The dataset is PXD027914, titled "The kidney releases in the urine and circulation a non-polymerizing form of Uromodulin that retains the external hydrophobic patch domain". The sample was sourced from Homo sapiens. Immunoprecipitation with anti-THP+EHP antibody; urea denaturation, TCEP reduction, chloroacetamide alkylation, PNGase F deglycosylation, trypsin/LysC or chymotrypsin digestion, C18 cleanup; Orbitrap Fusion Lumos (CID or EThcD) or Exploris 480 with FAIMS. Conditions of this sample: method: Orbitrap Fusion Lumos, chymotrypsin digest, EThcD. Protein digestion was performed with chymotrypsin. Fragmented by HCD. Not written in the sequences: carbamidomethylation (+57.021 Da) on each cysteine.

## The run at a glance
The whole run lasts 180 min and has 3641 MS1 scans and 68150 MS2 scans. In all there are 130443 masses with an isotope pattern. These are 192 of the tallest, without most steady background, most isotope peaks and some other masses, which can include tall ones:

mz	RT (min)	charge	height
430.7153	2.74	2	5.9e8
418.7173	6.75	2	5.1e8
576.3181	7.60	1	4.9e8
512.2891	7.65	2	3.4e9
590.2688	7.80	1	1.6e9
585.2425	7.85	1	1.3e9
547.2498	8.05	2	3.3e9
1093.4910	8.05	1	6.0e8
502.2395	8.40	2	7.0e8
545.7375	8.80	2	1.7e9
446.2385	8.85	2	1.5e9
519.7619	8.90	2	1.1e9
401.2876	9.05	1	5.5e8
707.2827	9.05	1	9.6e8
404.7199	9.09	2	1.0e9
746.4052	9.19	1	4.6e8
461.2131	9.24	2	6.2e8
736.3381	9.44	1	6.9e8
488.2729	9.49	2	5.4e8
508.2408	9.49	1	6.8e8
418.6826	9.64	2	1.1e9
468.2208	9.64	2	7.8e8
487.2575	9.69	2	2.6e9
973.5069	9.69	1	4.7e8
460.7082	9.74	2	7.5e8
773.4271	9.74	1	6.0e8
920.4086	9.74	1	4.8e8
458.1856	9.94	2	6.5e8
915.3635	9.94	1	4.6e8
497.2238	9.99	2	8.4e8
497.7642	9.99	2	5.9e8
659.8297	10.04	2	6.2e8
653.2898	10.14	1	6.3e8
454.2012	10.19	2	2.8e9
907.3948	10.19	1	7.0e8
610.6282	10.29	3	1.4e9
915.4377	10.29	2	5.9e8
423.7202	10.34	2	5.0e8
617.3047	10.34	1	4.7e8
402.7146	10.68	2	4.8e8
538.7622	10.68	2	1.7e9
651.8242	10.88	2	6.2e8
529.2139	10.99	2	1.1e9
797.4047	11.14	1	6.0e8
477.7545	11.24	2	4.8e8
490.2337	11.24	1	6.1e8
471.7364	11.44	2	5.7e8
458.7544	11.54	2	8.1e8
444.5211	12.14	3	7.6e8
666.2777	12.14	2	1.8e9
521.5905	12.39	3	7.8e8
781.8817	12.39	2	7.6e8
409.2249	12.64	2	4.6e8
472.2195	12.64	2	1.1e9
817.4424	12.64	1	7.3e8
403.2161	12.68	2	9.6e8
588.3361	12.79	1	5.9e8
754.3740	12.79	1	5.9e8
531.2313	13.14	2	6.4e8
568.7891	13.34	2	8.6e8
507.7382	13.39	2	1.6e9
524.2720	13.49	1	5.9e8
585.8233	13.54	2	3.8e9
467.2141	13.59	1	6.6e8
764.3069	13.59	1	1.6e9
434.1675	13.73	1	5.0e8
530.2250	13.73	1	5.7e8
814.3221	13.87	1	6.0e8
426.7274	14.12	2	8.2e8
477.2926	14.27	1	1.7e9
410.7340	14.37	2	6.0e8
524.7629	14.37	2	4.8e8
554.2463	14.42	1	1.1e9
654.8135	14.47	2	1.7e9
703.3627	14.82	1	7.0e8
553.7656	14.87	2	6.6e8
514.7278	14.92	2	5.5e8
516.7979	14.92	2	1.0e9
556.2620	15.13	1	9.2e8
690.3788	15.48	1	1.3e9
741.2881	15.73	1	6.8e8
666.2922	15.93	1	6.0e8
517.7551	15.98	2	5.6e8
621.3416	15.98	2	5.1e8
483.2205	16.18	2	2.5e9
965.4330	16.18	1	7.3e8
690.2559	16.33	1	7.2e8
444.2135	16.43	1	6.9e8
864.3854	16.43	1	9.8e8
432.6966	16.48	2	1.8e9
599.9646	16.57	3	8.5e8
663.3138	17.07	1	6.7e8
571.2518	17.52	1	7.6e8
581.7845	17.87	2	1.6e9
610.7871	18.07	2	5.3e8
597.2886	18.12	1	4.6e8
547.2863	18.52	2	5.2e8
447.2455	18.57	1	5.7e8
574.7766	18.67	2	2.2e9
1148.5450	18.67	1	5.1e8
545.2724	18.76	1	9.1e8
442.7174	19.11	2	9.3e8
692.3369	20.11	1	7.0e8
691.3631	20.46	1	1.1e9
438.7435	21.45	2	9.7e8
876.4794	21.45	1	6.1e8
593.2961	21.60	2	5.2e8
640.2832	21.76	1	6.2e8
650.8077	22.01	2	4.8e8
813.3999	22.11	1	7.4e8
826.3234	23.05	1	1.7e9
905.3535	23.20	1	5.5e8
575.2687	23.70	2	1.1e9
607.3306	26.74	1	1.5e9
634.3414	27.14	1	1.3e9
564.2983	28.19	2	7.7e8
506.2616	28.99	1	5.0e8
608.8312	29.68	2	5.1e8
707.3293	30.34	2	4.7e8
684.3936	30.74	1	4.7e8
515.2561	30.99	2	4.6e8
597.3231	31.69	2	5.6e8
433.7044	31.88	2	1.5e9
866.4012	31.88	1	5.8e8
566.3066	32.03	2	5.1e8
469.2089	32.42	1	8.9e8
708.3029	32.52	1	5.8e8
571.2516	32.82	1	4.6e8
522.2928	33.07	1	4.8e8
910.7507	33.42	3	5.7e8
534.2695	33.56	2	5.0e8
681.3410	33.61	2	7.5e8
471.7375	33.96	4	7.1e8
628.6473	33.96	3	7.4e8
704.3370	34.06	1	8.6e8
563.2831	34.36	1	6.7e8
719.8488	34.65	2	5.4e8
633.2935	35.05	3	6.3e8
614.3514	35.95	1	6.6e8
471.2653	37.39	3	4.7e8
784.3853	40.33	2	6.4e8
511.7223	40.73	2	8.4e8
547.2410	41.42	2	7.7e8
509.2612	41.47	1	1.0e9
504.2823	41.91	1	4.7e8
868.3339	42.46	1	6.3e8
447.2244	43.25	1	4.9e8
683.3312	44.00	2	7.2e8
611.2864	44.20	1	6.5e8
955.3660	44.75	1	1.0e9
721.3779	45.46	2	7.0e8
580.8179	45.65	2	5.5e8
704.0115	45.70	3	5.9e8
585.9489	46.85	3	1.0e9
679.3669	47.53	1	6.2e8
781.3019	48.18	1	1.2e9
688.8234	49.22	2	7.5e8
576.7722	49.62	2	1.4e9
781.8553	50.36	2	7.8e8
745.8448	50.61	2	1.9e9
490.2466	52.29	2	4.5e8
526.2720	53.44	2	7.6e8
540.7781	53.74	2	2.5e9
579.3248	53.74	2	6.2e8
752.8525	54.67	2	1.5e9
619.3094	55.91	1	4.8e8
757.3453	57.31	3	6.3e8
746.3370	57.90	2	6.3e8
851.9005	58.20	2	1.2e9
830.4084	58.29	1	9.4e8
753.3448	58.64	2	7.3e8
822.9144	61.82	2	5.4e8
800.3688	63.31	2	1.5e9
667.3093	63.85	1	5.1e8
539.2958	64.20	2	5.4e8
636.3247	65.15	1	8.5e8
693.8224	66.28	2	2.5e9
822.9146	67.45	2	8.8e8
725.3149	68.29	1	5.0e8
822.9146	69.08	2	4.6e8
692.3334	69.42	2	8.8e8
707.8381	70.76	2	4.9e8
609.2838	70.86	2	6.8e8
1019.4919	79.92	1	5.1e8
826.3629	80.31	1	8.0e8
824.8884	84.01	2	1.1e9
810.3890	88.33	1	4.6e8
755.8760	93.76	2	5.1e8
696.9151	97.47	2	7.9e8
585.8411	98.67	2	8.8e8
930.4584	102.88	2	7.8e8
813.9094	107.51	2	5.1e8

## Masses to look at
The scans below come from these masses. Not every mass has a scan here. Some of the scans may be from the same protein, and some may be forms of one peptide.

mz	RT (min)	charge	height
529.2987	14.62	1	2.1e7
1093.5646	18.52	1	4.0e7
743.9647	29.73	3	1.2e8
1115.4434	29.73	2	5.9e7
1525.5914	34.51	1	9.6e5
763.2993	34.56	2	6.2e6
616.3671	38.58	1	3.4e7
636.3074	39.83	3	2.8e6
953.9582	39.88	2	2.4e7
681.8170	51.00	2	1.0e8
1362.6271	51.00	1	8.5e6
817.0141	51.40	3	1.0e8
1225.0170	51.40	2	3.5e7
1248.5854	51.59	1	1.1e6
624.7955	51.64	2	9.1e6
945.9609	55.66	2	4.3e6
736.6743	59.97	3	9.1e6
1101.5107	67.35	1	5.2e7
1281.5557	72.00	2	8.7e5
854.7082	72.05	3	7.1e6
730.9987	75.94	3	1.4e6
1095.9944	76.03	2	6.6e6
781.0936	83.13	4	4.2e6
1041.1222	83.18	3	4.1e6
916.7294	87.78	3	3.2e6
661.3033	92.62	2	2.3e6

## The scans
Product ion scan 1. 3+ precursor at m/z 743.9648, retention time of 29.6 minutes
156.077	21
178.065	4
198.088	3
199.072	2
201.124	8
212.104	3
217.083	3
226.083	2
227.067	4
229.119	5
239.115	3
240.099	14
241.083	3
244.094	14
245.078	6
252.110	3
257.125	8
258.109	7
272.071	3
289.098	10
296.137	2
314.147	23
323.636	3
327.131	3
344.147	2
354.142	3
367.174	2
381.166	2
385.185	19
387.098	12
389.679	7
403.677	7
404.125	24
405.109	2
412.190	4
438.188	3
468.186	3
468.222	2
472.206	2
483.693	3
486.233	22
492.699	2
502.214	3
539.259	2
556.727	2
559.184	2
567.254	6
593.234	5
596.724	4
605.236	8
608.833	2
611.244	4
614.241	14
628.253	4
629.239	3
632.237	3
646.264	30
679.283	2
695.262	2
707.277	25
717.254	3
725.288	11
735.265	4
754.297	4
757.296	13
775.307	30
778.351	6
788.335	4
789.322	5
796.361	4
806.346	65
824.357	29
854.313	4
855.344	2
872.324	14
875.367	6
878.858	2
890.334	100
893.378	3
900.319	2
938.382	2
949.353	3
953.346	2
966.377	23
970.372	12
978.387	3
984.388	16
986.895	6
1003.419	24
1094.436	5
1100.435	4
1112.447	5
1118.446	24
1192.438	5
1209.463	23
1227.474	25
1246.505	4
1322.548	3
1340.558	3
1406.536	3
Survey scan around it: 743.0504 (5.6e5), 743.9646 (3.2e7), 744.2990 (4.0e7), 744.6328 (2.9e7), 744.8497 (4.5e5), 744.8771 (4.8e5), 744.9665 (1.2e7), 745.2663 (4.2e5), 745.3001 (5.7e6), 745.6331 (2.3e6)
Fragment ions: 156.077 [y1 +H] | 257.125 [y2 +T] | 314.147 [y3 +G] | 385.185 [y4 +A] | 486.233 [y5 +T] | 646.264 [y6 +C] | 323.636 [y6++] | 775.307 [y7 +E] | 890.334 [y8 +D] | 1003.419 [y9 +I] | 502.214 [y9++] | 1118.446 [y10 +D] | 1246.505 [y11 +Q] | 1406.536 [y12 +C] | 878.858 [y15++ +HNV] | 986.895 [y17++ +SE] | 258.109 [b2 +EQ] | 611.244 [b5 +SEH] | 725.288 [b6 +N] | 824.357 [b7 +V] | 984.388 [b8 +C] | 492.699 [b8++] | 1112.447 [b9 +Q] | 556.727 [b9++] | 1227.474 [b10 +D] | 614.241 [b10++] | 1340.558 [b11 +I] | 239.115 [y2-H2O] | 296.137 [y3-H2O] | 367.174 [y4-H2O] | 468.222 [y5-H2O] | 628.253 [y6-H2O] | 757.296 [y7-H2O] | 872.324 [y8-H2O] | 1100.435 [y10-H2O] | 695.262 [y12-NH3++] | 240.099 [b2-H2O] | 241.083 [b2-NH3] | 327.131 [b3-H2O] | 593.234 [b5-H2O] | 707.277 [b6-H2O] | 354.142 [b6-H2O++] | 806.346 [b7-H2O] | 403.677 [b7-H2O++] | 966.377 [b8-H2O] | 483.693 [b8-H2O++] | 1094.436 [b9-H2O] | 1209.463 [b10-H2O] | 605.236 [b10-H2O++] | 1322.548 [b11-H2O] | 978.387 [b17-H2O++] | 796.361 [a7] | 199.072 [int. SE-H2O] | 201.124 [int. DI-CO] | 217.083 [int. SE] | 227.067 [int. DE-H2O] | 229.119 [int. DI] | 244.094 [int. QD] | 245.078 [int. DE] | 252.110 [int. HN] | 289.098 [int. CQ] | 344.147 [int. DID] | 387.098 [int. DEC-H2O] | 404.125 [int. CQD] | 405.109 [int. DEC] | 468.186 [int. SEHN] | 472.206 [int. QDID]
Putative peptide: EQSEHNVCQDIDECTAGTH (near certain)
Protein: EGF-containing fibulin-like extracellular matrix protein 1 (EFEMP1, Q12805)

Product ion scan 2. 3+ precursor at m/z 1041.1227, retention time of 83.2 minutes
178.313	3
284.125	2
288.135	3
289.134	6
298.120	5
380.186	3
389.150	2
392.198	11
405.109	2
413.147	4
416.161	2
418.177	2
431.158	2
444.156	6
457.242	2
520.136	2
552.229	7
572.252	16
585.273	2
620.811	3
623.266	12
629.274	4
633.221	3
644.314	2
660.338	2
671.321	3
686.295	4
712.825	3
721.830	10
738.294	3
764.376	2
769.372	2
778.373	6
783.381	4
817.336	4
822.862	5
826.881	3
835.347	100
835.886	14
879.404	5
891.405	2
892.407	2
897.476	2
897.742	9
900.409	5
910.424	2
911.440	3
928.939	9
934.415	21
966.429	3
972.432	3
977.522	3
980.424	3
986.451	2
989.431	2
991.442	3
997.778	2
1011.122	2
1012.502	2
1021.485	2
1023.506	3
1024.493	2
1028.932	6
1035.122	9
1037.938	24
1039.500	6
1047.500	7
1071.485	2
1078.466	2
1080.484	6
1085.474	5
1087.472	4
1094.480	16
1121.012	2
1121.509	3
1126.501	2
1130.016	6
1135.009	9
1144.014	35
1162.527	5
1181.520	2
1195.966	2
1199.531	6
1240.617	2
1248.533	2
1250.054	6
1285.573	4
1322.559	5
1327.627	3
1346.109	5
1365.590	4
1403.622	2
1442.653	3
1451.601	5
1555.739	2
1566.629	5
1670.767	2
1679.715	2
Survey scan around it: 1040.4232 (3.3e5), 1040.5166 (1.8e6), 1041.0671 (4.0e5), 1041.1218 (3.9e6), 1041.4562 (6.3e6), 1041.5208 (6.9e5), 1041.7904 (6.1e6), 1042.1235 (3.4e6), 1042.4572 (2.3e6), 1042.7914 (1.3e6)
Fragment ions: 392.198 [y4] | 552.229 [y5 +C] | 623.266 [y6 +A] | 738.294 [y7 +D] | 835.347 [y8 +P] | 418.177 [y8++] | 934.415 [y9 +V] | 1047.500 [y10 +I] | 1162.527 [y11 +D] | 1322.559 [y12 +C] | 1451.601 [y13 +E] | 1566.629 [y14 +D] | 1679.715 [y15 +I] | 1346.109 [y23++] | 897.742 [y23+++] | 1403.622 [y24++ +D] | 431.158 [b3 +EWD] | 783.381 [b6 +PVR] | 911.440 [b7 +Q] | 1039.500 [b8 +Q] | 1199.531 [b9 +C] | 1327.627 [b10 +K] | 1442.653 [b11 +D] | 721.830 [b11++] | 1555.739 [b12 +I] | 778.373 [b12++] | 1670.767 [b13 +D] | 835.886 [b13++] | 900.409 [b14++ +E] | 980.424 [b15++ +C] | 1037.938 [b16++ +D] | 1094.480 [b17++ +I] | 1144.014 [b18++ +V] | 1250.054 [b20++ +PD] | 1285.573 [b21++ +A] | 1365.590 [b22++ +C] | 817.336 [y8-H2O] | 298.120 [b2-H2O] | 413.147 [b3-H2O] | 1021.485 [b8-H2O] | 1181.520 [b9-H2O] | 712.825 [b11-H2O++] | 769.372 [b12-H2O++] | 826.881 [b13-H2O++] | 891.405 [b14-H2O++] | 1028.932 [b16-H2O++] | 1085.474 [b17-H2O++] | 1135.009 [b18-H2O++] | 288.135 [a2] | 1035.122 [prec-H2O+++] | 284.125 [int. PDA] | 289.134 [int. CK] | 389.150 [int. CDI] | 405.109 [int. DEC] | 444.156 [int. PDAC] | 520.136 [int. DECD] | 572.252 [int. PDACK] | 629.274 [int. PDACKG]
Putative peptide: EWDPVRQQCKDIDECDIVPDACKGGM (near certain)
Protein: EGF-containing fibulin-like extracellular matrix protein 1 (EFEMP1, Q12805)

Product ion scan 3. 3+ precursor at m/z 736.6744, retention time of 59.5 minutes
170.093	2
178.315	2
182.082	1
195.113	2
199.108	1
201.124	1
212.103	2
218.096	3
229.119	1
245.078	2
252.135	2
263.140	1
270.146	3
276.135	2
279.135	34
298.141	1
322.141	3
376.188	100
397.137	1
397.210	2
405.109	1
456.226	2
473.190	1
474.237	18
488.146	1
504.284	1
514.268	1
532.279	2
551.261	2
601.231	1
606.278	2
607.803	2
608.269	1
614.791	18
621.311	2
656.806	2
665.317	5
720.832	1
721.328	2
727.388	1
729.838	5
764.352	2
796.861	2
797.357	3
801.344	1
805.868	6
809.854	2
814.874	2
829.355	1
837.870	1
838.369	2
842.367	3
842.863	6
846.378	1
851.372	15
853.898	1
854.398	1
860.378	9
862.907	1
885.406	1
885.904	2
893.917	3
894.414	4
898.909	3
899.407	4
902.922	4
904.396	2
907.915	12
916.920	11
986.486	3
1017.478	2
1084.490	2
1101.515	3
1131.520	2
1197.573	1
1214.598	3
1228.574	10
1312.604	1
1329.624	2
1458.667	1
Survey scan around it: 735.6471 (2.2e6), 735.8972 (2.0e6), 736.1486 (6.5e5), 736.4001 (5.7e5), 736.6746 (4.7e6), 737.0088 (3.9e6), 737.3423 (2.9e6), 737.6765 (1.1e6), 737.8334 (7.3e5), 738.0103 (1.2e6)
Fragment ions: 182.082 [y1 +Y] | 279.135 [y2 +P] | 376.188 [y3 +P] | 727.388 [b6] | 986.486 [b8 +CV] | 1101.515 [b9 +D] | 551.261 [b9++] | 1214.598 [b10 +I] | 607.803 [b10++] | 1329.624 [b11 +D] | 665.317 [b11++] | 1458.667 [b12 +E] | 729.838 [b12++] | 809.854 [b13++ +C] | 860.378 [b14++ +T] | 916.920 [b15++ +I] | 1084.490 [b9-NH3] | 1197.573 [b10-NH3] | 1312.604 [b11-NH3] | 656.806 [b11-NH3++] | 720.832 [b12-H2O++] | 721.328 [b12-NH3++] | 801.344 [b13-NH3++] | 851.372 [b14-H2O++] | 907.915 [b15-H2O++] | 195.113 [int. PP] | 201.124 [int. DI-CO] | 229.119 [int. DI] | 245.078 [int. DE] | 405.109 [int. DEC] | 473.190 [int. DIDE]
Putative peptide: QKRGEQCVDIDECTIPPY (near certain)
Protein: EGF-containing fibulin-like extracellular matrix protein 1 (EFEMP1, Q12805)

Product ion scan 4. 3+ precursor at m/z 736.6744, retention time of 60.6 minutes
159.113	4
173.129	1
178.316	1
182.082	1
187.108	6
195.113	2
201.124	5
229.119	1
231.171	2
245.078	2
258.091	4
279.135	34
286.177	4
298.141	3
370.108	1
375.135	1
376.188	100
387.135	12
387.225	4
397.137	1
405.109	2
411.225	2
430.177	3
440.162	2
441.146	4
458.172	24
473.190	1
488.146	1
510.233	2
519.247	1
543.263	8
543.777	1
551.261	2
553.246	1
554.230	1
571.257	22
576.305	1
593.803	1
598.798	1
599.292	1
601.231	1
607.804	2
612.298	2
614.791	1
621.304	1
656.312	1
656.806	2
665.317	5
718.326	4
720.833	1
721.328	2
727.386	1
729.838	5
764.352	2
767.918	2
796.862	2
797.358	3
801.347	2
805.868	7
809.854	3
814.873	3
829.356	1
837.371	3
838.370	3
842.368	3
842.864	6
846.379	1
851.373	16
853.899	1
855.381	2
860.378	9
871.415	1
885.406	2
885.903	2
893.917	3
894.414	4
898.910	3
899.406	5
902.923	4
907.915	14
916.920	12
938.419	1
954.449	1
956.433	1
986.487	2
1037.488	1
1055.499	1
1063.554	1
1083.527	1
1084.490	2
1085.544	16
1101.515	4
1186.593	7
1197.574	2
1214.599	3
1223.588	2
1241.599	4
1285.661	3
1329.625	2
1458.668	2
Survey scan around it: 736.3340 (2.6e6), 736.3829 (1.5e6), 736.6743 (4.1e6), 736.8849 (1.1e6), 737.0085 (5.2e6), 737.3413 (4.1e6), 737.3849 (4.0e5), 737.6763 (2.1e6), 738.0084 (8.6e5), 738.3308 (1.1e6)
The same precursor as scan 3. The peaks in common include scan 3's b12, b12++, b13++, b14++, b15++, y1, y2 and y3.
Fragment ions: 182.082 [y1 +Y] | 279.135 [y2 +P] | 376.188 [y3 +P] | 727.386 [b6] | 986.487 [b8 +CV] | 1101.515 [b9 +D] | 551.261 [b9++] | 1214.599 [b10 +I] | 607.804 [b10++] | 1329.625 [b11 +D] | 665.317 [b11++] | 1458.668 [b12 +E] | 729.838 [b12++] | 809.854 [b13++ +C] | 860.378 [b14++ +T] | 916.920 [b15++ +I] | 1084.490 [b9-NH3] | 1197.574 [b10-NH3] | 598.798 [b10-H2O++] | 599.292 [b10-NH3++] | 656.312 [b11-H2O++] | 656.806 [b11-NH3++] | 720.833 [b12-H2O++] | 721.328 [b12-NH3++] | 801.347 [b13-NH3++] | 851.373 [b14-H2O++] | 907.915 [b15-H2O++] | 956.433 [b16-H2O++] | 195.113 [int. PP] | 201.124 [int. DI-CO] | 229.119 [int. DI] | 245.078 [int. DE] | 375.135 [int. CVD] | 405.109 [int. DEC] | 473.190 [int. DIDE]
Putative peptide: QKRGEQCVDIDECTIPPY (near certain)
Protein: EGF-containing fibulin-like extracellular matrix protein 1 (EFEMP1, Q12805)

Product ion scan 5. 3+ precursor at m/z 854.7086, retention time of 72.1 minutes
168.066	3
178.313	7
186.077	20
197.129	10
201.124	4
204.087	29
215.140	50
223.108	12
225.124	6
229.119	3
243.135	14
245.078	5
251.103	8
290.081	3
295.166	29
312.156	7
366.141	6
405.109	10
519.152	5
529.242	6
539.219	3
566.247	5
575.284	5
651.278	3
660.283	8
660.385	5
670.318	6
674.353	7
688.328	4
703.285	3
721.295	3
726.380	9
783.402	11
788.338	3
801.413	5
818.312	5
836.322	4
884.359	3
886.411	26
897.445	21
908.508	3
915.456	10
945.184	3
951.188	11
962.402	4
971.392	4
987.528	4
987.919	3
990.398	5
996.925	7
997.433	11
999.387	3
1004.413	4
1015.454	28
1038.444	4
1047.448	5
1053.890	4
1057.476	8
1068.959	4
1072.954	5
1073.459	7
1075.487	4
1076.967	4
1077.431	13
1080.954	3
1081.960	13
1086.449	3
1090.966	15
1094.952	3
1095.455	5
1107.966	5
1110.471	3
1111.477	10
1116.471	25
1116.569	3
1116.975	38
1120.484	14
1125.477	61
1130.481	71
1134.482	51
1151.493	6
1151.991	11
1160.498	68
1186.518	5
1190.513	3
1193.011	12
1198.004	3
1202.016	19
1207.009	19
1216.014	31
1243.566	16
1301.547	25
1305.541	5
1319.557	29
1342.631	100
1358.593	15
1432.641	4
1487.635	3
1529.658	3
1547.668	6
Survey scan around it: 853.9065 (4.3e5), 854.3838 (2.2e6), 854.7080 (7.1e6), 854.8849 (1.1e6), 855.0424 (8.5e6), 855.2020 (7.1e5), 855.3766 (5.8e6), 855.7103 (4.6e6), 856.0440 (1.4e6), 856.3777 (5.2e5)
Fragment ions: 295.166 [y2 +YL] | 726.380 [y6] | 886.411 [y7 +C] | 1015.454 [y8 +E] | 1130.481 [y9 +D] | 1243.566 [y10 +I] | 1358.593 [y11 +D] | 1487.635 [y12 +E] | 1073.459 [y17++] | 1116.975 [y18++ +S] | 1160.498 [y19++ +S] | 243.135 [b2 +EL] | 688.328 [b6] | 801.413 [b7 +L] | 915.456 [b8 +N] | 1075.487 [b9 +C] | 1319.557 [b11 +ED] | 660.283 [b11++] | 1432.641 [b12 +I] | 1547.668 [b13 +D] | 996.925 [b16++ +ECR] | 1047.448 [b17++ +T] | 1090.966 [b18++ +S] | 1134.482 [b19++ +S] | 1216.014 [b20++ +Y] | 1107.966 [y18-H2O++] | 1151.493 [y19-H2O++] | 1151.991 [y19-NH3++] | 225.124 [b2-H2O] | 312.156 [b3-H2O] | 670.318 [b6-H2O] | 783.402 [b7-H2O] | 897.445 [b8-H2O] | 1057.476 [b9-H2O] | 529.242 [b9-H2O++] | 1186.518 [b10-H2O] | 1301.547 [b11-H2O] | 651.278 [b11-H2O++] | 1529.658 [b13-H2O] | 987.919 [b16-H2O++] | 1038.444 [b17-H2O++] | 1081.960 [b18-H2O++] | 1125.477 [b19-H2O++] | 1207.009 [b20-H2O++] | 215.140 [a2] | 201.124 [int. LS] | 223.108 [int. SY-CO] | 229.119 [int. DI] | 245.078 [int. ED] | 251.103 [int. SY] | 290.081 [int. CE] | 405.109 [int. CED] | 519.152 [int. NCED] | 997.433 [b16++ iso1]
Putative peptide: ELSSDRLNCEDIDECRTSSYL (near certain)
Protein: EGF-containing fibulin-like extracellular matrix protein 1 (EFEMP1, Q12805)

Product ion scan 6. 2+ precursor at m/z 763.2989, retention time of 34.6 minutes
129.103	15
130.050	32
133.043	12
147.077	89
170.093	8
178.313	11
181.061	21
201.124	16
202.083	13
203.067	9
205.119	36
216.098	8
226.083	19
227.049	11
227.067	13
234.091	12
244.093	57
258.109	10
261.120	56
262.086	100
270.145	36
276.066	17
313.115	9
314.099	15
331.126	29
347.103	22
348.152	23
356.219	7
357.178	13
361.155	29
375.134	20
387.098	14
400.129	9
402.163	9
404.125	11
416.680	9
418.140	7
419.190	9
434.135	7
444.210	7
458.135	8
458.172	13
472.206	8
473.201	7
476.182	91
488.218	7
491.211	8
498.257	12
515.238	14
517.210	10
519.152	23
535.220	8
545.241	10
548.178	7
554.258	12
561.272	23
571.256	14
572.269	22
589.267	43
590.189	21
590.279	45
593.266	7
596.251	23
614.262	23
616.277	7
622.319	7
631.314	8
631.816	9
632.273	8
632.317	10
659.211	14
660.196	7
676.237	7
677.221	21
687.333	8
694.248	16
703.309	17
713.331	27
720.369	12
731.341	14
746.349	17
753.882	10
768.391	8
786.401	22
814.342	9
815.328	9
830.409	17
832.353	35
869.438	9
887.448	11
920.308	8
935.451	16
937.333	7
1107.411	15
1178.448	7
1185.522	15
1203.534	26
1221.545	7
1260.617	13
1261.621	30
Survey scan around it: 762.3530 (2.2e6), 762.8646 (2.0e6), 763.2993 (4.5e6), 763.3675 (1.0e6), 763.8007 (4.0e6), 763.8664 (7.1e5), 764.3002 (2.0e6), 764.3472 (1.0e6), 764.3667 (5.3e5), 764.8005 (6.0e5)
Fragment ions: 147.077 [y1 +Q] | 261.120 [y2 +N] | 348.152 [y3 +S] | 419.190 [y4 +A] | 694.248 [y6 +CD] | 937.333 [y8 +NE] | 262.086 [b2 +TC] | 361.155 [b3 +V] | 476.182 [b4 +D] | 589.267 [b5 +I] | 703.309 [b6 +N] | 832.353 [b7 +E] | 1107.411 [b9 +CD] | 1178.448 [b10 +A] | 130.050 [y1-NH3] | 244.093 [y2-NH3] | 331.126 [y3-NH3] | 402.163 [y4-NH3] | 676.237 [y6-H2O] | 677.221 [y6-NH3] | 920.308 [y8-NH3] | 458.172 [b4-H2O] | 571.256 [b5-H2O] | 814.342 [b7-H2O] | 815.328 [b7-NH3] | 234.091 [a2] | 561.272 [a5] | 202.083 [int. SN] | 276.066 [int. CD] | 347.103 [int. CDA] | 357.178 [int. INE] | 375.134 [int. CVD] | 404.125 [int. NEC] | 434.135 [int. CDAS] | 472.206 [int. DINE] | 488.218 [int. CVDI] | 517.210 [int. INEC] | 519.152 [int. NECD] | 133.043 [imm. C(cam)]
Putative peptide: TCVDINECDASNQ (near certain)
Protein: EGF-containing fibulin-like extracellular matrix protein 1 (EFEMP1, Q12805)

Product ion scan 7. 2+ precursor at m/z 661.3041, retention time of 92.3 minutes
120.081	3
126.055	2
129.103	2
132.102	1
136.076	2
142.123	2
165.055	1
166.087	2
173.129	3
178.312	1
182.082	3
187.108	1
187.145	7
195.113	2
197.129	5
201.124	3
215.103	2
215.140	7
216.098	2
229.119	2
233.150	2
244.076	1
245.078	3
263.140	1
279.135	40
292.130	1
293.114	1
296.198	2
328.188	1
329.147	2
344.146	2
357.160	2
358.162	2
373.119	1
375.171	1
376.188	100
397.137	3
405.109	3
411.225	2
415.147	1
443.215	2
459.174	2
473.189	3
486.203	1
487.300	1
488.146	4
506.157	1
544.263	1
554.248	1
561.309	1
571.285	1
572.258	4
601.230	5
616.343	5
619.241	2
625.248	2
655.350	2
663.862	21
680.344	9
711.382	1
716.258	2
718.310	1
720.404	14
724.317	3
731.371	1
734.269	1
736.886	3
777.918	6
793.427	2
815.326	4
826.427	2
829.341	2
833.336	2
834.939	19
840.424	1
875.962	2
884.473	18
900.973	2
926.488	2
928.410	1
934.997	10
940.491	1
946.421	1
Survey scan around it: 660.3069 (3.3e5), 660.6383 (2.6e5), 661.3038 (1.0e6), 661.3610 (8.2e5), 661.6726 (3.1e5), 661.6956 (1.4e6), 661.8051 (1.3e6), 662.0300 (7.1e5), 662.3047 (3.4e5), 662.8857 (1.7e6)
Relative to scan 3, the neutral mass is about 886.41 Da lighter. Shared peaks include that scan's y1, y2 and y3. Shifted by that mass: that scan's b9 to 215.103 (b2 here), b10 to 328.188 (b3 here), b11 to 443.215 (b4 here), b12 to 572.258 (b5 here).
Fragment ions: 182.082 [y1 +Y] | 279.135 [y2 +P] | 376.188 [y3 +P] | 215.103 [b2 +VD] | 328.188 [b3 +I] | 443.215 [b4 +D] | 572.258 [b5 +E] | 833.336 [b7 +CT] | 946.421 [b8 +I] | 554.248 [b5-H2O] | 815.326 [b7-H2O] | 928.410 [b8-H2O] | 187.108 [a2] | 544.263 [a5] | 187.145 [int. TI-CO] | 195.113 [int. PP] | 197.129 [int. TI-H2O] | 201.124 [int. DI-CO] | 215.140 [int. TI] | 229.119 [int. DI] | 245.078 [int. DE] | 344.146 [int. DID] | 357.160 [int. CTI-H2O] | 358.162 [int. IDE] | 375.171 [int. CTI] | 405.109 [int. DEC] | 473.189 [int. DIDE] | 506.157 [int. DECT] | 136.076 [imm. Y]
Putative peptide: VDIDECTIPPY (near certain)
Protein: EGF-containing fibulin-like extracellular matrix protein 1 (EFEMP1, Q12805)

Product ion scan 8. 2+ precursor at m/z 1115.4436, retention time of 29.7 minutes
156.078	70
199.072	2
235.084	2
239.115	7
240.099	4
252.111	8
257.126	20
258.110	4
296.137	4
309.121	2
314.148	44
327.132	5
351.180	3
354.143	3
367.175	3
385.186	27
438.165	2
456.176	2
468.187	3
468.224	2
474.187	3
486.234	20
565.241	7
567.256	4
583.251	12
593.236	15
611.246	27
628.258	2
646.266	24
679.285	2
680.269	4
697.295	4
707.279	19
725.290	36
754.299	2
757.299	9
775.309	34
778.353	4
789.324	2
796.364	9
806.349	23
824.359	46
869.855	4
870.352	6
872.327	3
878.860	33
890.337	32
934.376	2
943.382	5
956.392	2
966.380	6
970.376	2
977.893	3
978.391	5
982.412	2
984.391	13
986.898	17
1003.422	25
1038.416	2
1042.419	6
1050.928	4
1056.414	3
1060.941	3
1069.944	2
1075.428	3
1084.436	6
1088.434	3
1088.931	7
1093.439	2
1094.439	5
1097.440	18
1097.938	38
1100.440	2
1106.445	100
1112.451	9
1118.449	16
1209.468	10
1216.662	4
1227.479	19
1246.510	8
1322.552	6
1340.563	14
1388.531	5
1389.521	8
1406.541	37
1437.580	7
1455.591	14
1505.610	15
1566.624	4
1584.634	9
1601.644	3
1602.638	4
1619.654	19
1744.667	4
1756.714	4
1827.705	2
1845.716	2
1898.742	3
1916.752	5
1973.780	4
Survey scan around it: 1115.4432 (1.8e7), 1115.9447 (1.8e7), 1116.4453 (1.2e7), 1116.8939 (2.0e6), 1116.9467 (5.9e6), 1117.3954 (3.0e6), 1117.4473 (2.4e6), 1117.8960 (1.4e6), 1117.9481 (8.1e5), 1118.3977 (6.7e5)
The same neutral mass as scan 1, in a different charge state and at about the same time. Shared peaks include scan 1's y7, y8, y9, y10, y11, y12, y15++ and y17++.
Fragment ions: 156.078 [y1 +H] | 257.126 [y2 +T] | 314.148 [y3 +G] | 385.186 [y4 +A] | 486.234 [y5 +T] | 646.266 [y6 +C] | 775.309 [y7 +E] | 890.337 [y8 +D] | 1003.422 [y9 +I] | 1118.449 [y10 +D] | 1246.510 [y11 +Q] | 1406.541 [y12 +C] | 1505.610 [y13 +V] | 1619.654 [y14 +N] | 1756.714 [y15 +H] | 878.860 [y15++] | 943.382 [y16++ +E] | 986.898 [y17++ +S] | 1050.928 [y18++ +Q] | 258.110 [b2 +EQ] | 474.187 [b4 +SE] | 611.246 [b5 +H] | 725.290 [b6 +N] | 824.359 [b7 +V] | 984.391 [b8 +C] | 1112.451 [b9 +Q] | 1227.479 [b10 +D] | 1340.563 [b11 +I] | 1455.591 [b12 +D] | 1584.634 [b13 +E] | 1744.667 [b14 +C] | 1845.716 [b15 +T] | 1916.752 [b16 +A] | 1973.780 [b17 +G] | 239.115 [y2-H2O] | 296.137 [y3-H2O] | 367.175 [y4-H2O] | 468.224 [y5-H2O] | 628.258 [y6-H2O] | 757.299 [y7-H2O] | 872.327 [y8-H2O] | 1100.440 [y10-H2O] | 1388.531 [y12-H2O] | 1389.521 [y12-NH3] | 1601.644 [y14-H2O] | 1602.638 [y14-NH3] | 869.855 [y15-H2O++] | 870.352 [y15-NH3++] | 934.376 [y16-H2O++] | 977.893 [y17-H2O++] | 1042.419 [y18-NH3++] | 240.099 [b2-H2O] | 327.132 [b3-H2O] | 456.176 [b4-H2O] | 593.236 [b5-H2O] | 707.279 [b6-H2O] | 806.349 [b7-H2O] | 966.380 [b8-H2O] | 1094.439 [b9-H2O] | 1209.468 [b10-H2O] | 1322.552 [b11-H2O] | 1437.580 [b12-H2O] | 1566.624 [b13-H2O] | 1827.705 [b15-H2O] | 1898.742 [b16-H2O] | 978.391 [b17-H2O++] | 583.251 [a5] | 697.295 [a6] | 796.364 [a7] | 956.392 [a8] | 1106.445 [prec-H2O++] | 252.111 [int. HN] | 351.180 [int. HNV] | 354.143 [int. SEH] | 468.187 [int. SEHN]
Putative peptide: EQSEHNVCQDIDECTAGTH (near certain)
Protein: EGF-containing fibulin-like extracellular matrix protein 1 (EFEMP1, Q12805)

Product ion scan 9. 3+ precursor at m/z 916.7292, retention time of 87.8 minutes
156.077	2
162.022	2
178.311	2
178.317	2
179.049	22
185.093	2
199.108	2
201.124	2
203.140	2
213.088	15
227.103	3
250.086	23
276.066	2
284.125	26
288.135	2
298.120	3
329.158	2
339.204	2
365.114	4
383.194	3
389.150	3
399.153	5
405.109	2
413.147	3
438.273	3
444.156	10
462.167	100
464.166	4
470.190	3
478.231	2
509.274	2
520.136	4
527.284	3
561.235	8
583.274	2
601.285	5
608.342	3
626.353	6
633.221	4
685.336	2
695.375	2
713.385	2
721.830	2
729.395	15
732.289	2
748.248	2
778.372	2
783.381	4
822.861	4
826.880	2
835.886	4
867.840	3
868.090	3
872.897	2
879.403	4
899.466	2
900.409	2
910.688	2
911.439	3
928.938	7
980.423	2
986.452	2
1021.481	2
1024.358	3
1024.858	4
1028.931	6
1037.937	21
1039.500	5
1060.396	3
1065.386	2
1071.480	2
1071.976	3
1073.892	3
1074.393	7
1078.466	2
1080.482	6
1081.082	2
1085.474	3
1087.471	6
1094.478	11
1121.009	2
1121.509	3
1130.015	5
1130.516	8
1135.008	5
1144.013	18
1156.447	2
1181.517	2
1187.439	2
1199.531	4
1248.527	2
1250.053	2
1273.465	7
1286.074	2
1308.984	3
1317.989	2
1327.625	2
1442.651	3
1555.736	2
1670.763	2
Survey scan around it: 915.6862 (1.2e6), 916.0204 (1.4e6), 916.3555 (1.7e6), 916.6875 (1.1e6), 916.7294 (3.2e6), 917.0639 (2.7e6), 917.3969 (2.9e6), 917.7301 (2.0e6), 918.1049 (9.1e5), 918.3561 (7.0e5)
Relative to scan 2, this peptide measures about 373.18 Da lighter. Shared peaks include scan 2's b13, b13++, b14++, b15++, b16++, b17++, b18++ and b20++. Moved by the same mass: that scan's y5 to 179.049 (y1 here), y6 to 250.086 (y2 here), y7 to 365.114 (y3 here), y8 to 462.167 (y4 here), y9 to 561.235 (y5 here).
Fragment ions: 179.049 [y1 +C] | 250.086 [y2 +A] | 365.114 [y3 +D] | 462.167 [y4 +P] | 561.235 [y5 +V] | 783.381 [b6] | 911.439 [b7 +Q] | 1039.500 [b8 +Q] | 1199.531 [b9 +C] | 1327.625 [b10 +K] | 1442.651 [b11 +D] | 721.830 [b11++] | 1555.736 [b12 +I] | 778.372 [b12++] | 1670.763 [b13 +D] | 835.886 [b13++] | 900.409 [b14++ +E] | 980.423 [b15++ +C] | 1037.937 [b16++ +D] | 1094.478 [b17++ +I] | 1144.013 [b18++ +V] | 1250.053 [b20++ +PD] | 444.156 [y4-H2O] | 298.120 [b2-H2O] | 413.147 [b3-H2O] | 1021.481 [b8-H2O] | 1181.517 [b9-H2O] | 826.880 [b13-H2O++] | 1028.931 [b16-H2O++] | 1085.474 [b17-H2O++] | 1135.008 [b18-H2O++] | 288.135 [a2] | 185.093 [int. DP-CO] | 213.088 [int. DP] | 276.066 [int. CD] | 284.125 [int. PDA] | 383.194 [int. VPDA] | 389.150 [int. CDI] | 405.109 [int. DEC] | 520.136 [int. DECD]
Putative peptide: EWDPVRQQCKDIDECDIVPDAC (near certain)
Protein: EGF-containing fibulin-like extracellular matrix protein 1 (EFEMP1, Q12805)

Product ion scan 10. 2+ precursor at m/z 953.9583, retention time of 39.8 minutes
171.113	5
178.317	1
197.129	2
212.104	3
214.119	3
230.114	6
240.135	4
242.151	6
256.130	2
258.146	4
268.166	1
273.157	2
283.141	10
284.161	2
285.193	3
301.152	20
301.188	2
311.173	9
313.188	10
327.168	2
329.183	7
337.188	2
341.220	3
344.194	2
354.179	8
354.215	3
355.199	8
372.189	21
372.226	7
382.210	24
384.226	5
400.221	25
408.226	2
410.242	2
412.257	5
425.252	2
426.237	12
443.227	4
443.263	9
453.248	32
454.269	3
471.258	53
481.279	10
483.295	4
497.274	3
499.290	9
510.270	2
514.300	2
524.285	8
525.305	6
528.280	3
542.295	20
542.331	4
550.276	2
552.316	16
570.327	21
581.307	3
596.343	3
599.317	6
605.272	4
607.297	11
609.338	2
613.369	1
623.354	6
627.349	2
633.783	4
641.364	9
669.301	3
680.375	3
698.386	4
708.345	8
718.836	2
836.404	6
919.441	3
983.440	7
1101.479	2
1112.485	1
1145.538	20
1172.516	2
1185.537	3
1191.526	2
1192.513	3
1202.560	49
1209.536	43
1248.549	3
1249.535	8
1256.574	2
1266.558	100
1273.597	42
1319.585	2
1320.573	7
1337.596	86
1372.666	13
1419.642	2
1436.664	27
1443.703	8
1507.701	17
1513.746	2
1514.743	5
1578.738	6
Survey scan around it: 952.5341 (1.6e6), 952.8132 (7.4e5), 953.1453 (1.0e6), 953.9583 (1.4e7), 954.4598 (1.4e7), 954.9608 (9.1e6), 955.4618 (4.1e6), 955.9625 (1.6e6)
Fragment ions: 550.276 [y4] | 607.297 [y5 +G] | 708.345 [y6 +T] | 836.404 [y7 +Q] | 983.440 [y8 +M[Oxidation]] | 1112.485 [y9 +E] | 1209.536 [y10 +P] | 605.272 [y10++] | 1266.558 [y11 +G] | 633.783 [y11++] | 1337.596 [y12 +A] | 669.301 [y12++] | 1436.664 [y13 +V] | 718.836 [y13++] | 1507.701 [y14 +A] | 1578.738 [y15 +A] | 171.113 [b2 +VA] | 258.146 [b3 +S] | 329.183 [b4 +A] | 400.221 [b5 +A] | 471.258 [b6 +A] | 570.327 [b7 +V] | 641.364 [b8 +A] | 698.386 [b9 +G] | 1513.746 [b16] | 919.441 [y8-CH4SO] | 1145.538 [y10-CH4SO] | 1191.526 [y10-H2O] | 1192.513 [y10-NH3] | 1202.560 [y11-CH4SO] | 1248.549 [y11-H2O] | 1249.535 [y11-NH3] | 1273.597 [y12-CH4SO] | 1319.585 [y12-H2O] | 1320.573 [y12-NH3] | 1372.666 [y13-CH4SO] | 1419.642 [y13-NH3] | 1443.703 [y14-CH4SO] | 1514.743 [y15-CH4SO] | 240.135 [b3-H2O] | 311.173 [b4-H2O] | 382.210 [b5-H2O] | 453.248 [b6-H2O] | 552.316 [b7-H2O] | 623.354 [b8-H2O] | 680.375 [b9-H2O] | 301.188 [a4] | 372.226 [a5] | 443.263 [a6] | 542.331 [a7] | 613.369 [a8] | 212.104 [int. QT-H2O] | 214.119 [int. AAA] | 230.114 [int. QT] | 242.151 [int. AAV] | 301.152 [int. ASAA] | 313.188 [int. AAAV]
Putative peptide: VASAAAVAGPEM[Oxidation]QTGRNNF (near certain)
Protein: EGF-containing fibulin-like extracellular matrix protein 1 (EFEMP1, Q12805)

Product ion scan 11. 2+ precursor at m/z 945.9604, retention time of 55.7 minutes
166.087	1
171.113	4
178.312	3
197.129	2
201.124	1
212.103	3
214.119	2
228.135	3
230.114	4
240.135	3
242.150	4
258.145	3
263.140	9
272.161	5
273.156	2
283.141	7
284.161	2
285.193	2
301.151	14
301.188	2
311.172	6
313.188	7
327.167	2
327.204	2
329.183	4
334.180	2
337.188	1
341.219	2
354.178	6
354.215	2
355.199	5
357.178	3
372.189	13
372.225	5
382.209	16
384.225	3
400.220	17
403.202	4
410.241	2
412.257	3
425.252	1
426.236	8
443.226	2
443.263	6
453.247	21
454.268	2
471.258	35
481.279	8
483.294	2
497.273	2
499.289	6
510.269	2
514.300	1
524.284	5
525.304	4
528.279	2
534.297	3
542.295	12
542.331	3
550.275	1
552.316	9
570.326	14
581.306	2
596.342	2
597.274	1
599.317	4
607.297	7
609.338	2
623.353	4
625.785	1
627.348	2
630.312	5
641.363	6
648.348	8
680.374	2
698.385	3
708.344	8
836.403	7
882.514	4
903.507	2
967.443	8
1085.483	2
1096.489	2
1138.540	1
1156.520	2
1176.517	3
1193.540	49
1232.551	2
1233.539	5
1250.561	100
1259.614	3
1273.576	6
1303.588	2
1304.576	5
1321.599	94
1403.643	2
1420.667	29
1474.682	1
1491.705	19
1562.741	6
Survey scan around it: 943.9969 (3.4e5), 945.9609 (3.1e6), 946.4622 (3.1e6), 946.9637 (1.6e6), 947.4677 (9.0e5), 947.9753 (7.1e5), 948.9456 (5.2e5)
Relative to scan 10, the neutral mass is about 16.00 Da lighter. The peaks in common include scan 10's b6, b7, b8, b9, y4, y5, y6 and y7. Shifted by that mass, divided by the ion's charge: scan 10's y8 to 967.443, y9 to 1096.489, y10 to 1193.540, y10++ to 597.274, y11 to 1250.561.
Fragment ions: 166.087 [y1 +F] | 550.275 [y4 +RNN] | 607.297 [y5 +G] | 708.344 [y6 +T] | 836.403 [y7 +Q] | 967.443 [y8 +M] | 1096.489 [y9 +E] | 1193.540 [y10 +P] | 597.274 [y10++] | 1250.561 [y11 +G] | 625.785 [y11++] | 1321.599 [y12 +A] | 1420.667 [y13 +V] | 1491.705 [y14 +A] | 1562.741 [y15 +A] | 171.113 [b2 +VA] | 258.145 [b3 +S] | 329.183 [b4 +A] | 400.220 [b5 +A] | 471.258 [b6 +A] | 570.326 [b7 +V] | 641.363 [b8 +A] | 698.385 [b9 +G] | 1176.517 [y10-NH3] | 1232.551 [y11-H2O] | 1233.539 [y11-NH3] | 1303.588 [y12-H2O] | 1304.576 [y12-NH3] | 1403.643 [y13-NH3] | 1474.682 [y14-NH3] | 240.135 [b3-H2O] | 311.172 [b4-H2O] | 382.209 [b5-H2O] | 453.247 [b6-H2O] | 552.316 [b7-H2O] | 623.353 [b8-H2O] | 680.374 [b9-H2O] | 301.188 [a4] | 372.225 [a5] | 443.263 [a6] | 542.331 [a7] | 212.103 [int. QT-H2O] | 214.119 [int. AAA] | 228.135 [int. VAG] | 230.114 [int. QT] | 242.150 [int. AAV] | 301.151 [int. ASAA] | 313.188 [int. AAAV]
Putative peptide: VASAAAVAGPEMQTGRNNF (near certain)
Protein: EGF-containing fibulin-like extracellular matrix protein 1 (EFEMP1, Q12805)

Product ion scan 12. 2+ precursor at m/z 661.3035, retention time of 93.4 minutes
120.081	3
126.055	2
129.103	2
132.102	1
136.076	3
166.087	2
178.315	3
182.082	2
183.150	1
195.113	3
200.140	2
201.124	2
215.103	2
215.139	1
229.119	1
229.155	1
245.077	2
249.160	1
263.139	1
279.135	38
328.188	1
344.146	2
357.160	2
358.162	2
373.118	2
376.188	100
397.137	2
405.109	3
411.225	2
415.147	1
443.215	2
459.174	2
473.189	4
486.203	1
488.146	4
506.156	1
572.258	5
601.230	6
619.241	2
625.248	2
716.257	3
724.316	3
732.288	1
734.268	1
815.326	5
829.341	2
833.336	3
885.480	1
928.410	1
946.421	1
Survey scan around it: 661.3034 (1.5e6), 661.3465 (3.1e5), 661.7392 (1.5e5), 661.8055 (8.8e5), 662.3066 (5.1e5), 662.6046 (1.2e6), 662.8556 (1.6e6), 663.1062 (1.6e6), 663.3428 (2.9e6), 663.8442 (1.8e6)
Same precursor as scan 7. The peaks in common include that scan's b3, b4, b5, b7, b8, y1, y2 and y3.
Fragment ions: 182.082 [y1 +Y] | 279.135 [y2 +P] | 376.188 [y3 +P] | 215.103 [b2 +VD] | 328.188 [b3 +I] | 443.215 [b4 +D] | 572.258 [b5 +E] | 732.288 [b6 +C] | 833.336 [b7 +T] | 946.421 [b8 +I] | 815.326 [b7-H2O] | 928.410 [b8-H2O] | 195.113 [int. PP] | 201.124 [int. DI-CO] | 215.139 [int. TI] | 229.119 [int. DI] | 245.077 [int. DE] | 344.146 [int. DID] | 358.162 [int. IDE] | 405.109 [int. DEC] | 473.189 [int. DIDE] | 506.156 [int. DECT] | 136.076 [imm. Y]
Putative peptide: VDIDECTIPPY (near certain)
Protein: EGF-containing fibulin-like extracellular matrix protein 1 (EFEMP1, Q12805)

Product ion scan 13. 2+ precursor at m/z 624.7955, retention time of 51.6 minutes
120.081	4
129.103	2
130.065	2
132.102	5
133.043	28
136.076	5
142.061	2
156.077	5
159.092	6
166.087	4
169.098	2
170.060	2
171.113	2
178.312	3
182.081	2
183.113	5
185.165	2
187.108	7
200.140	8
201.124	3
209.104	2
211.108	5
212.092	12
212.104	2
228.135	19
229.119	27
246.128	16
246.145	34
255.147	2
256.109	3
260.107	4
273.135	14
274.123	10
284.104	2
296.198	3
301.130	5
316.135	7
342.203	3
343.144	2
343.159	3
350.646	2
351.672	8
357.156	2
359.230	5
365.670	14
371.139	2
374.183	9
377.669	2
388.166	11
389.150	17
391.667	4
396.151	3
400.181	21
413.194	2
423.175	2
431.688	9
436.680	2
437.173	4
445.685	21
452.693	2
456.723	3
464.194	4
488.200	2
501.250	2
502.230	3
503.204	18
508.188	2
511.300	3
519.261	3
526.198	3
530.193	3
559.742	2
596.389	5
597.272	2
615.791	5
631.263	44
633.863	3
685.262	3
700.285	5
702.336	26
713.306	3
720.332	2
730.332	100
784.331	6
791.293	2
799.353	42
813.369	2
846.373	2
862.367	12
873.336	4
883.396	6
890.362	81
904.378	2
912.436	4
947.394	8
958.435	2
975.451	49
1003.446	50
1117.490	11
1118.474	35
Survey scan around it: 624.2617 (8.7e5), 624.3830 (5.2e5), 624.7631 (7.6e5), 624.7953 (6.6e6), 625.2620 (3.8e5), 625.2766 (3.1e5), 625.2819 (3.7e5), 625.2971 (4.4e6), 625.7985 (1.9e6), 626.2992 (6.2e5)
Fragment ions: 132.102 [y1 +L] | 246.145 [y2 +N] | 359.230 [y3 +I] | 519.261 [y4 +C] | 503.204 [b4] | 631.263 [b5 +Q] | 316.135 [b5++] | 730.332 [b6 +V] | 365.670 [b6++] | 890.362 [b7 +C] | 445.685 [b7++] | 1003.446 [b8 +I] | 502.230 [b8++] | 1117.490 [b9 +N] | 228.135 [y2-H2O] | 229.119 [y2-NH3] | 342.203 [y3-NH3] | 501.250 [y4-H2O] | 713.306 [b6-NH3] | 357.156 [b6-NH3++] | 873.336 [b7-NH3] | 436.680 [b7-H2O++] | 437.173 [b7-NH3++] | 133.043 [a1] | 702.336 [a6] | 862.367 [a7] | 975.451 [a8] | 615.791 [prec-H2O++] | 246.128 [int. CI-CO] | 260.107 [int. VC] | 274.123 [int. CI] | 343.159 [int. DQV] | 388.166 [int. QVC]
Putative peptide: CRADQVCINL (near certain)
Protein: EGF-containing fibulin-like extracellular matrix protein 1 (EFEMP1, Q12805)

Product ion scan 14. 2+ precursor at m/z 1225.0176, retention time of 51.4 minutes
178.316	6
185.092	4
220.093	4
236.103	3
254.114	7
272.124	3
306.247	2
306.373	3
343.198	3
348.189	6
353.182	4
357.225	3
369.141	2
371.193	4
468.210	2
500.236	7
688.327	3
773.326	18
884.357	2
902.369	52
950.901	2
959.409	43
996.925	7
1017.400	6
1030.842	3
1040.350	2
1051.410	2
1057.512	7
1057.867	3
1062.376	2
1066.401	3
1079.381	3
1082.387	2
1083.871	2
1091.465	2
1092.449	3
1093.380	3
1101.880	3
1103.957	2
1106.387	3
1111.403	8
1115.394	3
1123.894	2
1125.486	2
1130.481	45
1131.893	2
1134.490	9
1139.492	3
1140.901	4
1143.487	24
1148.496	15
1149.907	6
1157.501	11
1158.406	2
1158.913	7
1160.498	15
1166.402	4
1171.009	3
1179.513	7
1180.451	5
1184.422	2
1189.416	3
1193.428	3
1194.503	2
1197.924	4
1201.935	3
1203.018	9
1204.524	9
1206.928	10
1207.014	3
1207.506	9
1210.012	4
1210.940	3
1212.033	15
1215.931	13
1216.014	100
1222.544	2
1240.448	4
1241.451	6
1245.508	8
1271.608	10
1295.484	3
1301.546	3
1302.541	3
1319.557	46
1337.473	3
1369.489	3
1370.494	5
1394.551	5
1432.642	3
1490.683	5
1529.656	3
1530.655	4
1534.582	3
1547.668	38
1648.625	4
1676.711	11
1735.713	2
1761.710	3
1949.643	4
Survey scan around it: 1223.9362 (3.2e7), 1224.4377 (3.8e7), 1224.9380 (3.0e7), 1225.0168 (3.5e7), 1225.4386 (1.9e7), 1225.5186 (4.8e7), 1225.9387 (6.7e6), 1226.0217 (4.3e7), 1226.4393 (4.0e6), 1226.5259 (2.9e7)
Relative to scan 5, this peptide measures about 113.08 Da lighter. The peaks in common include that scan's b6, b11, b12, b13, b16++ and b19++. Moved by the same mass: scan 5's y7 to 773.326 (y6 here), y8 to 902.369 (y7 here), y9 to 1017.400 (y8 here), y10 to 1130.481 (y9 here), y11 to 1245.508 (y10 here).
Fragment ions: 773.326 [y6] | 902.369 [y7 +E] | 1017.400 [y8 +D] | 1130.481 [y9 +I] | 1245.508 [y10 +D] | 1534.582 [y12 +CE] | 1648.625 [y13 +N] | 1761.710 [y14 +L] | 959.409 [y15++ +R] | 1103.957 [y18++ +SSD] | 1160.498 [y19++ +L] | 688.327 [b6] | 1204.524 [b10] | 1319.557 [b11 +D] | 1432.642 [b12 +I] | 1547.668 [b13 +D] | 1676.711 [b14 +E] | 996.925 [b16++ +CR] | 1134.490 [b19++ +TSS] | 884.357 [y7-H2O] | 950.901 [y15-NH3++] | 1301.546 [b11-H2O] | 1302.541 [b11-NH3] | 1529.656 [b13-H2O] | 1530.655 [b13-NH3] | 1125.486 [b19-H2O++] | 1216.014 [prec-H2O++]
Putative peptide: ELSSDRLNCEDIDECRTSSY (near certain)
Protein: EGF-containing fibulin-like extracellular matrix protein 1 (EFEMP1, Q12805)

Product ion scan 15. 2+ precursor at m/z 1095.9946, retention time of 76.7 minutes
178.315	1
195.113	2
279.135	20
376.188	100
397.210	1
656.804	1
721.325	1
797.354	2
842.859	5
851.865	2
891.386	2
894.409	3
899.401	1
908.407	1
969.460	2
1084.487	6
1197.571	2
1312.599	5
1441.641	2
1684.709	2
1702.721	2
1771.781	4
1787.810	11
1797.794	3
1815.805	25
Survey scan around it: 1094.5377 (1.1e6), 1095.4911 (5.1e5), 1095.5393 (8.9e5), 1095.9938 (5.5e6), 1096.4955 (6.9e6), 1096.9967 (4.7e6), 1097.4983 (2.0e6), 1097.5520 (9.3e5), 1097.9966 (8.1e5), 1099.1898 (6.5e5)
Relative to scan 3, the neutral mass is about 17.03 Da lighter. Recurring here: scan 3's y2 and y3. Moved by the same mass, divided by the ion's charge: scan 3's b8 to 969.460, b9 to 1084.487, b10 to 1197.571, b11 to 1312.599, b11++ to 656.804.
Fragment ions: 279.135 [y2 +PY] | 376.188 [y3 +P] | 969.460 [b8] | 1084.487 [b9 +D] | 1197.571 [b10 +I] | 1312.599 [b11 +D] | 656.804 [b11++] | 1441.641 [b12 +E] | 721.325 [b12++] | 1702.721 [b14 +CT] | 851.865 [b14++] | 1815.805 [b15 +I] | 908.407 [b15++] | 1684.709 [b14-H2O] | 842.859 [b14-H2O++] | 1797.794 [b15-H2O] | 899.401 [b15-H2O++] | 1787.810 [a15] | 195.113 [int. PP]
Putative peptide: [Gln->pyro-Glu]-QKRGEQCVDIDECTIPPY (very likely)
Protein: EGF-containing fibulin-like extracellular matrix protein 1 (EFEMP1, Q12805)

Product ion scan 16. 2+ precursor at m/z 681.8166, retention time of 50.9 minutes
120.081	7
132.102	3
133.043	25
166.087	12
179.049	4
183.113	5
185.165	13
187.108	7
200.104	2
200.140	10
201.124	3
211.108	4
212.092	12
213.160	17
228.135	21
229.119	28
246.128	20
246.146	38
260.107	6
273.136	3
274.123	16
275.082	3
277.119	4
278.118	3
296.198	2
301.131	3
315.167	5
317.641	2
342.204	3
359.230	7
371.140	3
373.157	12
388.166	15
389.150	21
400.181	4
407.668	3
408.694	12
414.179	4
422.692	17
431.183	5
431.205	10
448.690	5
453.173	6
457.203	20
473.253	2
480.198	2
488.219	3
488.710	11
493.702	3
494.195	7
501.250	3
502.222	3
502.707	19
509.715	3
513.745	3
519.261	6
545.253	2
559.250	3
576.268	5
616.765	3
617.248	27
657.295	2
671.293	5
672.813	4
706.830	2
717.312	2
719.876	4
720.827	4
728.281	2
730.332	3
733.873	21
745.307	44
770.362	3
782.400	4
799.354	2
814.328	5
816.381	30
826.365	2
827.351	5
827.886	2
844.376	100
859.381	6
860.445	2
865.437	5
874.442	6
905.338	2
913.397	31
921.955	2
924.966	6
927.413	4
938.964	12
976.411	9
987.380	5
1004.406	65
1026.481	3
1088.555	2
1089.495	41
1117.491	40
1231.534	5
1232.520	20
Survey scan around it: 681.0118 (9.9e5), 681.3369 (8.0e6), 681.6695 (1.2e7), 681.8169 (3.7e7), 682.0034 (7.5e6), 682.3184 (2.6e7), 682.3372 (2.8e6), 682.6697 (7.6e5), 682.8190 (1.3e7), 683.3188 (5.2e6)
Relative to scan 13, the neutral mass is about 114.04 Da heavier. The peaks in common include that scan's y1, y2, y3 and y4. Moved by the same mass, divided by the ion's charge: scan 13's b4 to 617.248 (b5 here), b5 to 745.307 (b6 here), b5++ to 373.157 (b6++ here), b6 to 844.376 (b7 here), b6++ to 422.692 (b7++ here).
Fragment ions: 132.102 [y1 +L] | 246.146 [y2 +N] | 359.230 [y3 +I] | 519.261 [y4 +C] | 1088.555 [y9] | 275.082 [b2 +NC] | 431.183 [b3 +R] | 502.222 [b4 +A] | 617.248 [b5 +D] | 745.307 [b6 +Q] | 373.157 [b6++] | 844.376 [b7 +V] | 422.692 [b7++] | 1004.406 [b8 +C] | 502.707 [b8++] | 1117.491 [b9 +I] | 559.250 [b9++] | 1231.534 [b10 +N] | 228.135 [y2-H2O] | 229.119 [y2-NH3] | 342.204 [y3-NH3] | 501.250 [y4-H2O] | 728.281 [b6-NH3] | 826.365 [b7-H2O] | 827.351 [b7-NH3] | 414.179 [b7-NH3++] | 987.380 [b8-NH3] | 493.702 [b8-H2O++] | 494.195 [b8-NH3++] | 717.312 [a6] | 816.381 [a7] | 976.411 [a8] | 1089.495 [a9] | 672.813 [prec-H2O++] | 246.128 [int. CI-CO] | 260.107 [int. VC] | 274.123 [int. CI] | 388.166 [int. QVC] | 133.043 [imm. C(cam)]
Putative peptide: NCRADQVCINL (near certain)
Protein: EGF-containing fibulin-like extracellular matrix protein 1 (EFEMP1, Q12805)

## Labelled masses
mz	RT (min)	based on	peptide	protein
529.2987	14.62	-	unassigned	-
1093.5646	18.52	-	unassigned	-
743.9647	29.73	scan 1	EQSEHNVCQDIDECTAGTH	EFEMP1
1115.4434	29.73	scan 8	EQSEHNVCQDIDECTAGTH	EFEMP1
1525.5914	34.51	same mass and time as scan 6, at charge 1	TCVDINECDASNQ	EFEMP1
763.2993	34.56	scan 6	TCVDINECDASNQ	EFEMP1
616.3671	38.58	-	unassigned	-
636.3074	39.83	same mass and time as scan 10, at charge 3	VASAAAVAGPEM[Oxidation]QTGRNNF	EFEMP1
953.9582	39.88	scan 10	VASAAAVAGPEM[Oxidation]QTGRNNF	EFEMP1
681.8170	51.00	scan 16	NCRADQVCINL	EFEMP1
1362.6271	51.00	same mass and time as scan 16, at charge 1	NCRADQVCINL	EFEMP1
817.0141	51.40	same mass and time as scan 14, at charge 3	ELSSDRLNCEDIDECRTSSY	EFEMP1
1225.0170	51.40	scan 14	ELSSDRLNCEDIDECRTSSY	EFEMP1
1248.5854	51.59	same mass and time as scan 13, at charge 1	CRADQVCINL	EFEMP1
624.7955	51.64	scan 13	CRADQVCINL	EFEMP1
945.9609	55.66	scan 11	VASAAAVAGPEMQTGRNNF	EFEMP1
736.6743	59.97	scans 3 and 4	QKRGEQCVDIDECTIPPY	EFEMP1
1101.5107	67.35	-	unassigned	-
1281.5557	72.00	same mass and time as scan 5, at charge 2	ELSSDRLNCEDIDECRTSSYL	EFEMP1
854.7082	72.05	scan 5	ELSSDRLNCEDIDECRTSSYL	EFEMP1
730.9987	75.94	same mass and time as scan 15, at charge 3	[Gln->pyro-Glu]-QKRGEQCVDIDECTIPPY	EFEMP1
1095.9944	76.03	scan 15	[Gln->pyro-Glu]-QKRGEQCVDIDECTIPPY	EFEMP1
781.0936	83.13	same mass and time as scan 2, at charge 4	EWDPVRQQCKDIDECDIVPDACKGGM	EFEMP1
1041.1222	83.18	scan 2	EWDPVRQQCKDIDECDIVPDACKGGM	EFEMP1
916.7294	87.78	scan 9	EWDPVRQQCKDIDECDIVPDAC	EFEMP1
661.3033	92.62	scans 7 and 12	VDIDECTIPPY	EFEMP1

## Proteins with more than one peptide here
- Scans 1, 2, 3, 4, 5, 6, 7, 8, 9, 10, 11, 12, 13, 14, 15 and 16: 11 peptides of EGF-containing fibulin-like extracellular matrix protein 1 (EFEMP1, Q12805). These scans cover residues 34-59, 119-137, 164-193, 206-223, 251-263 and 284-304 of its 493 residues.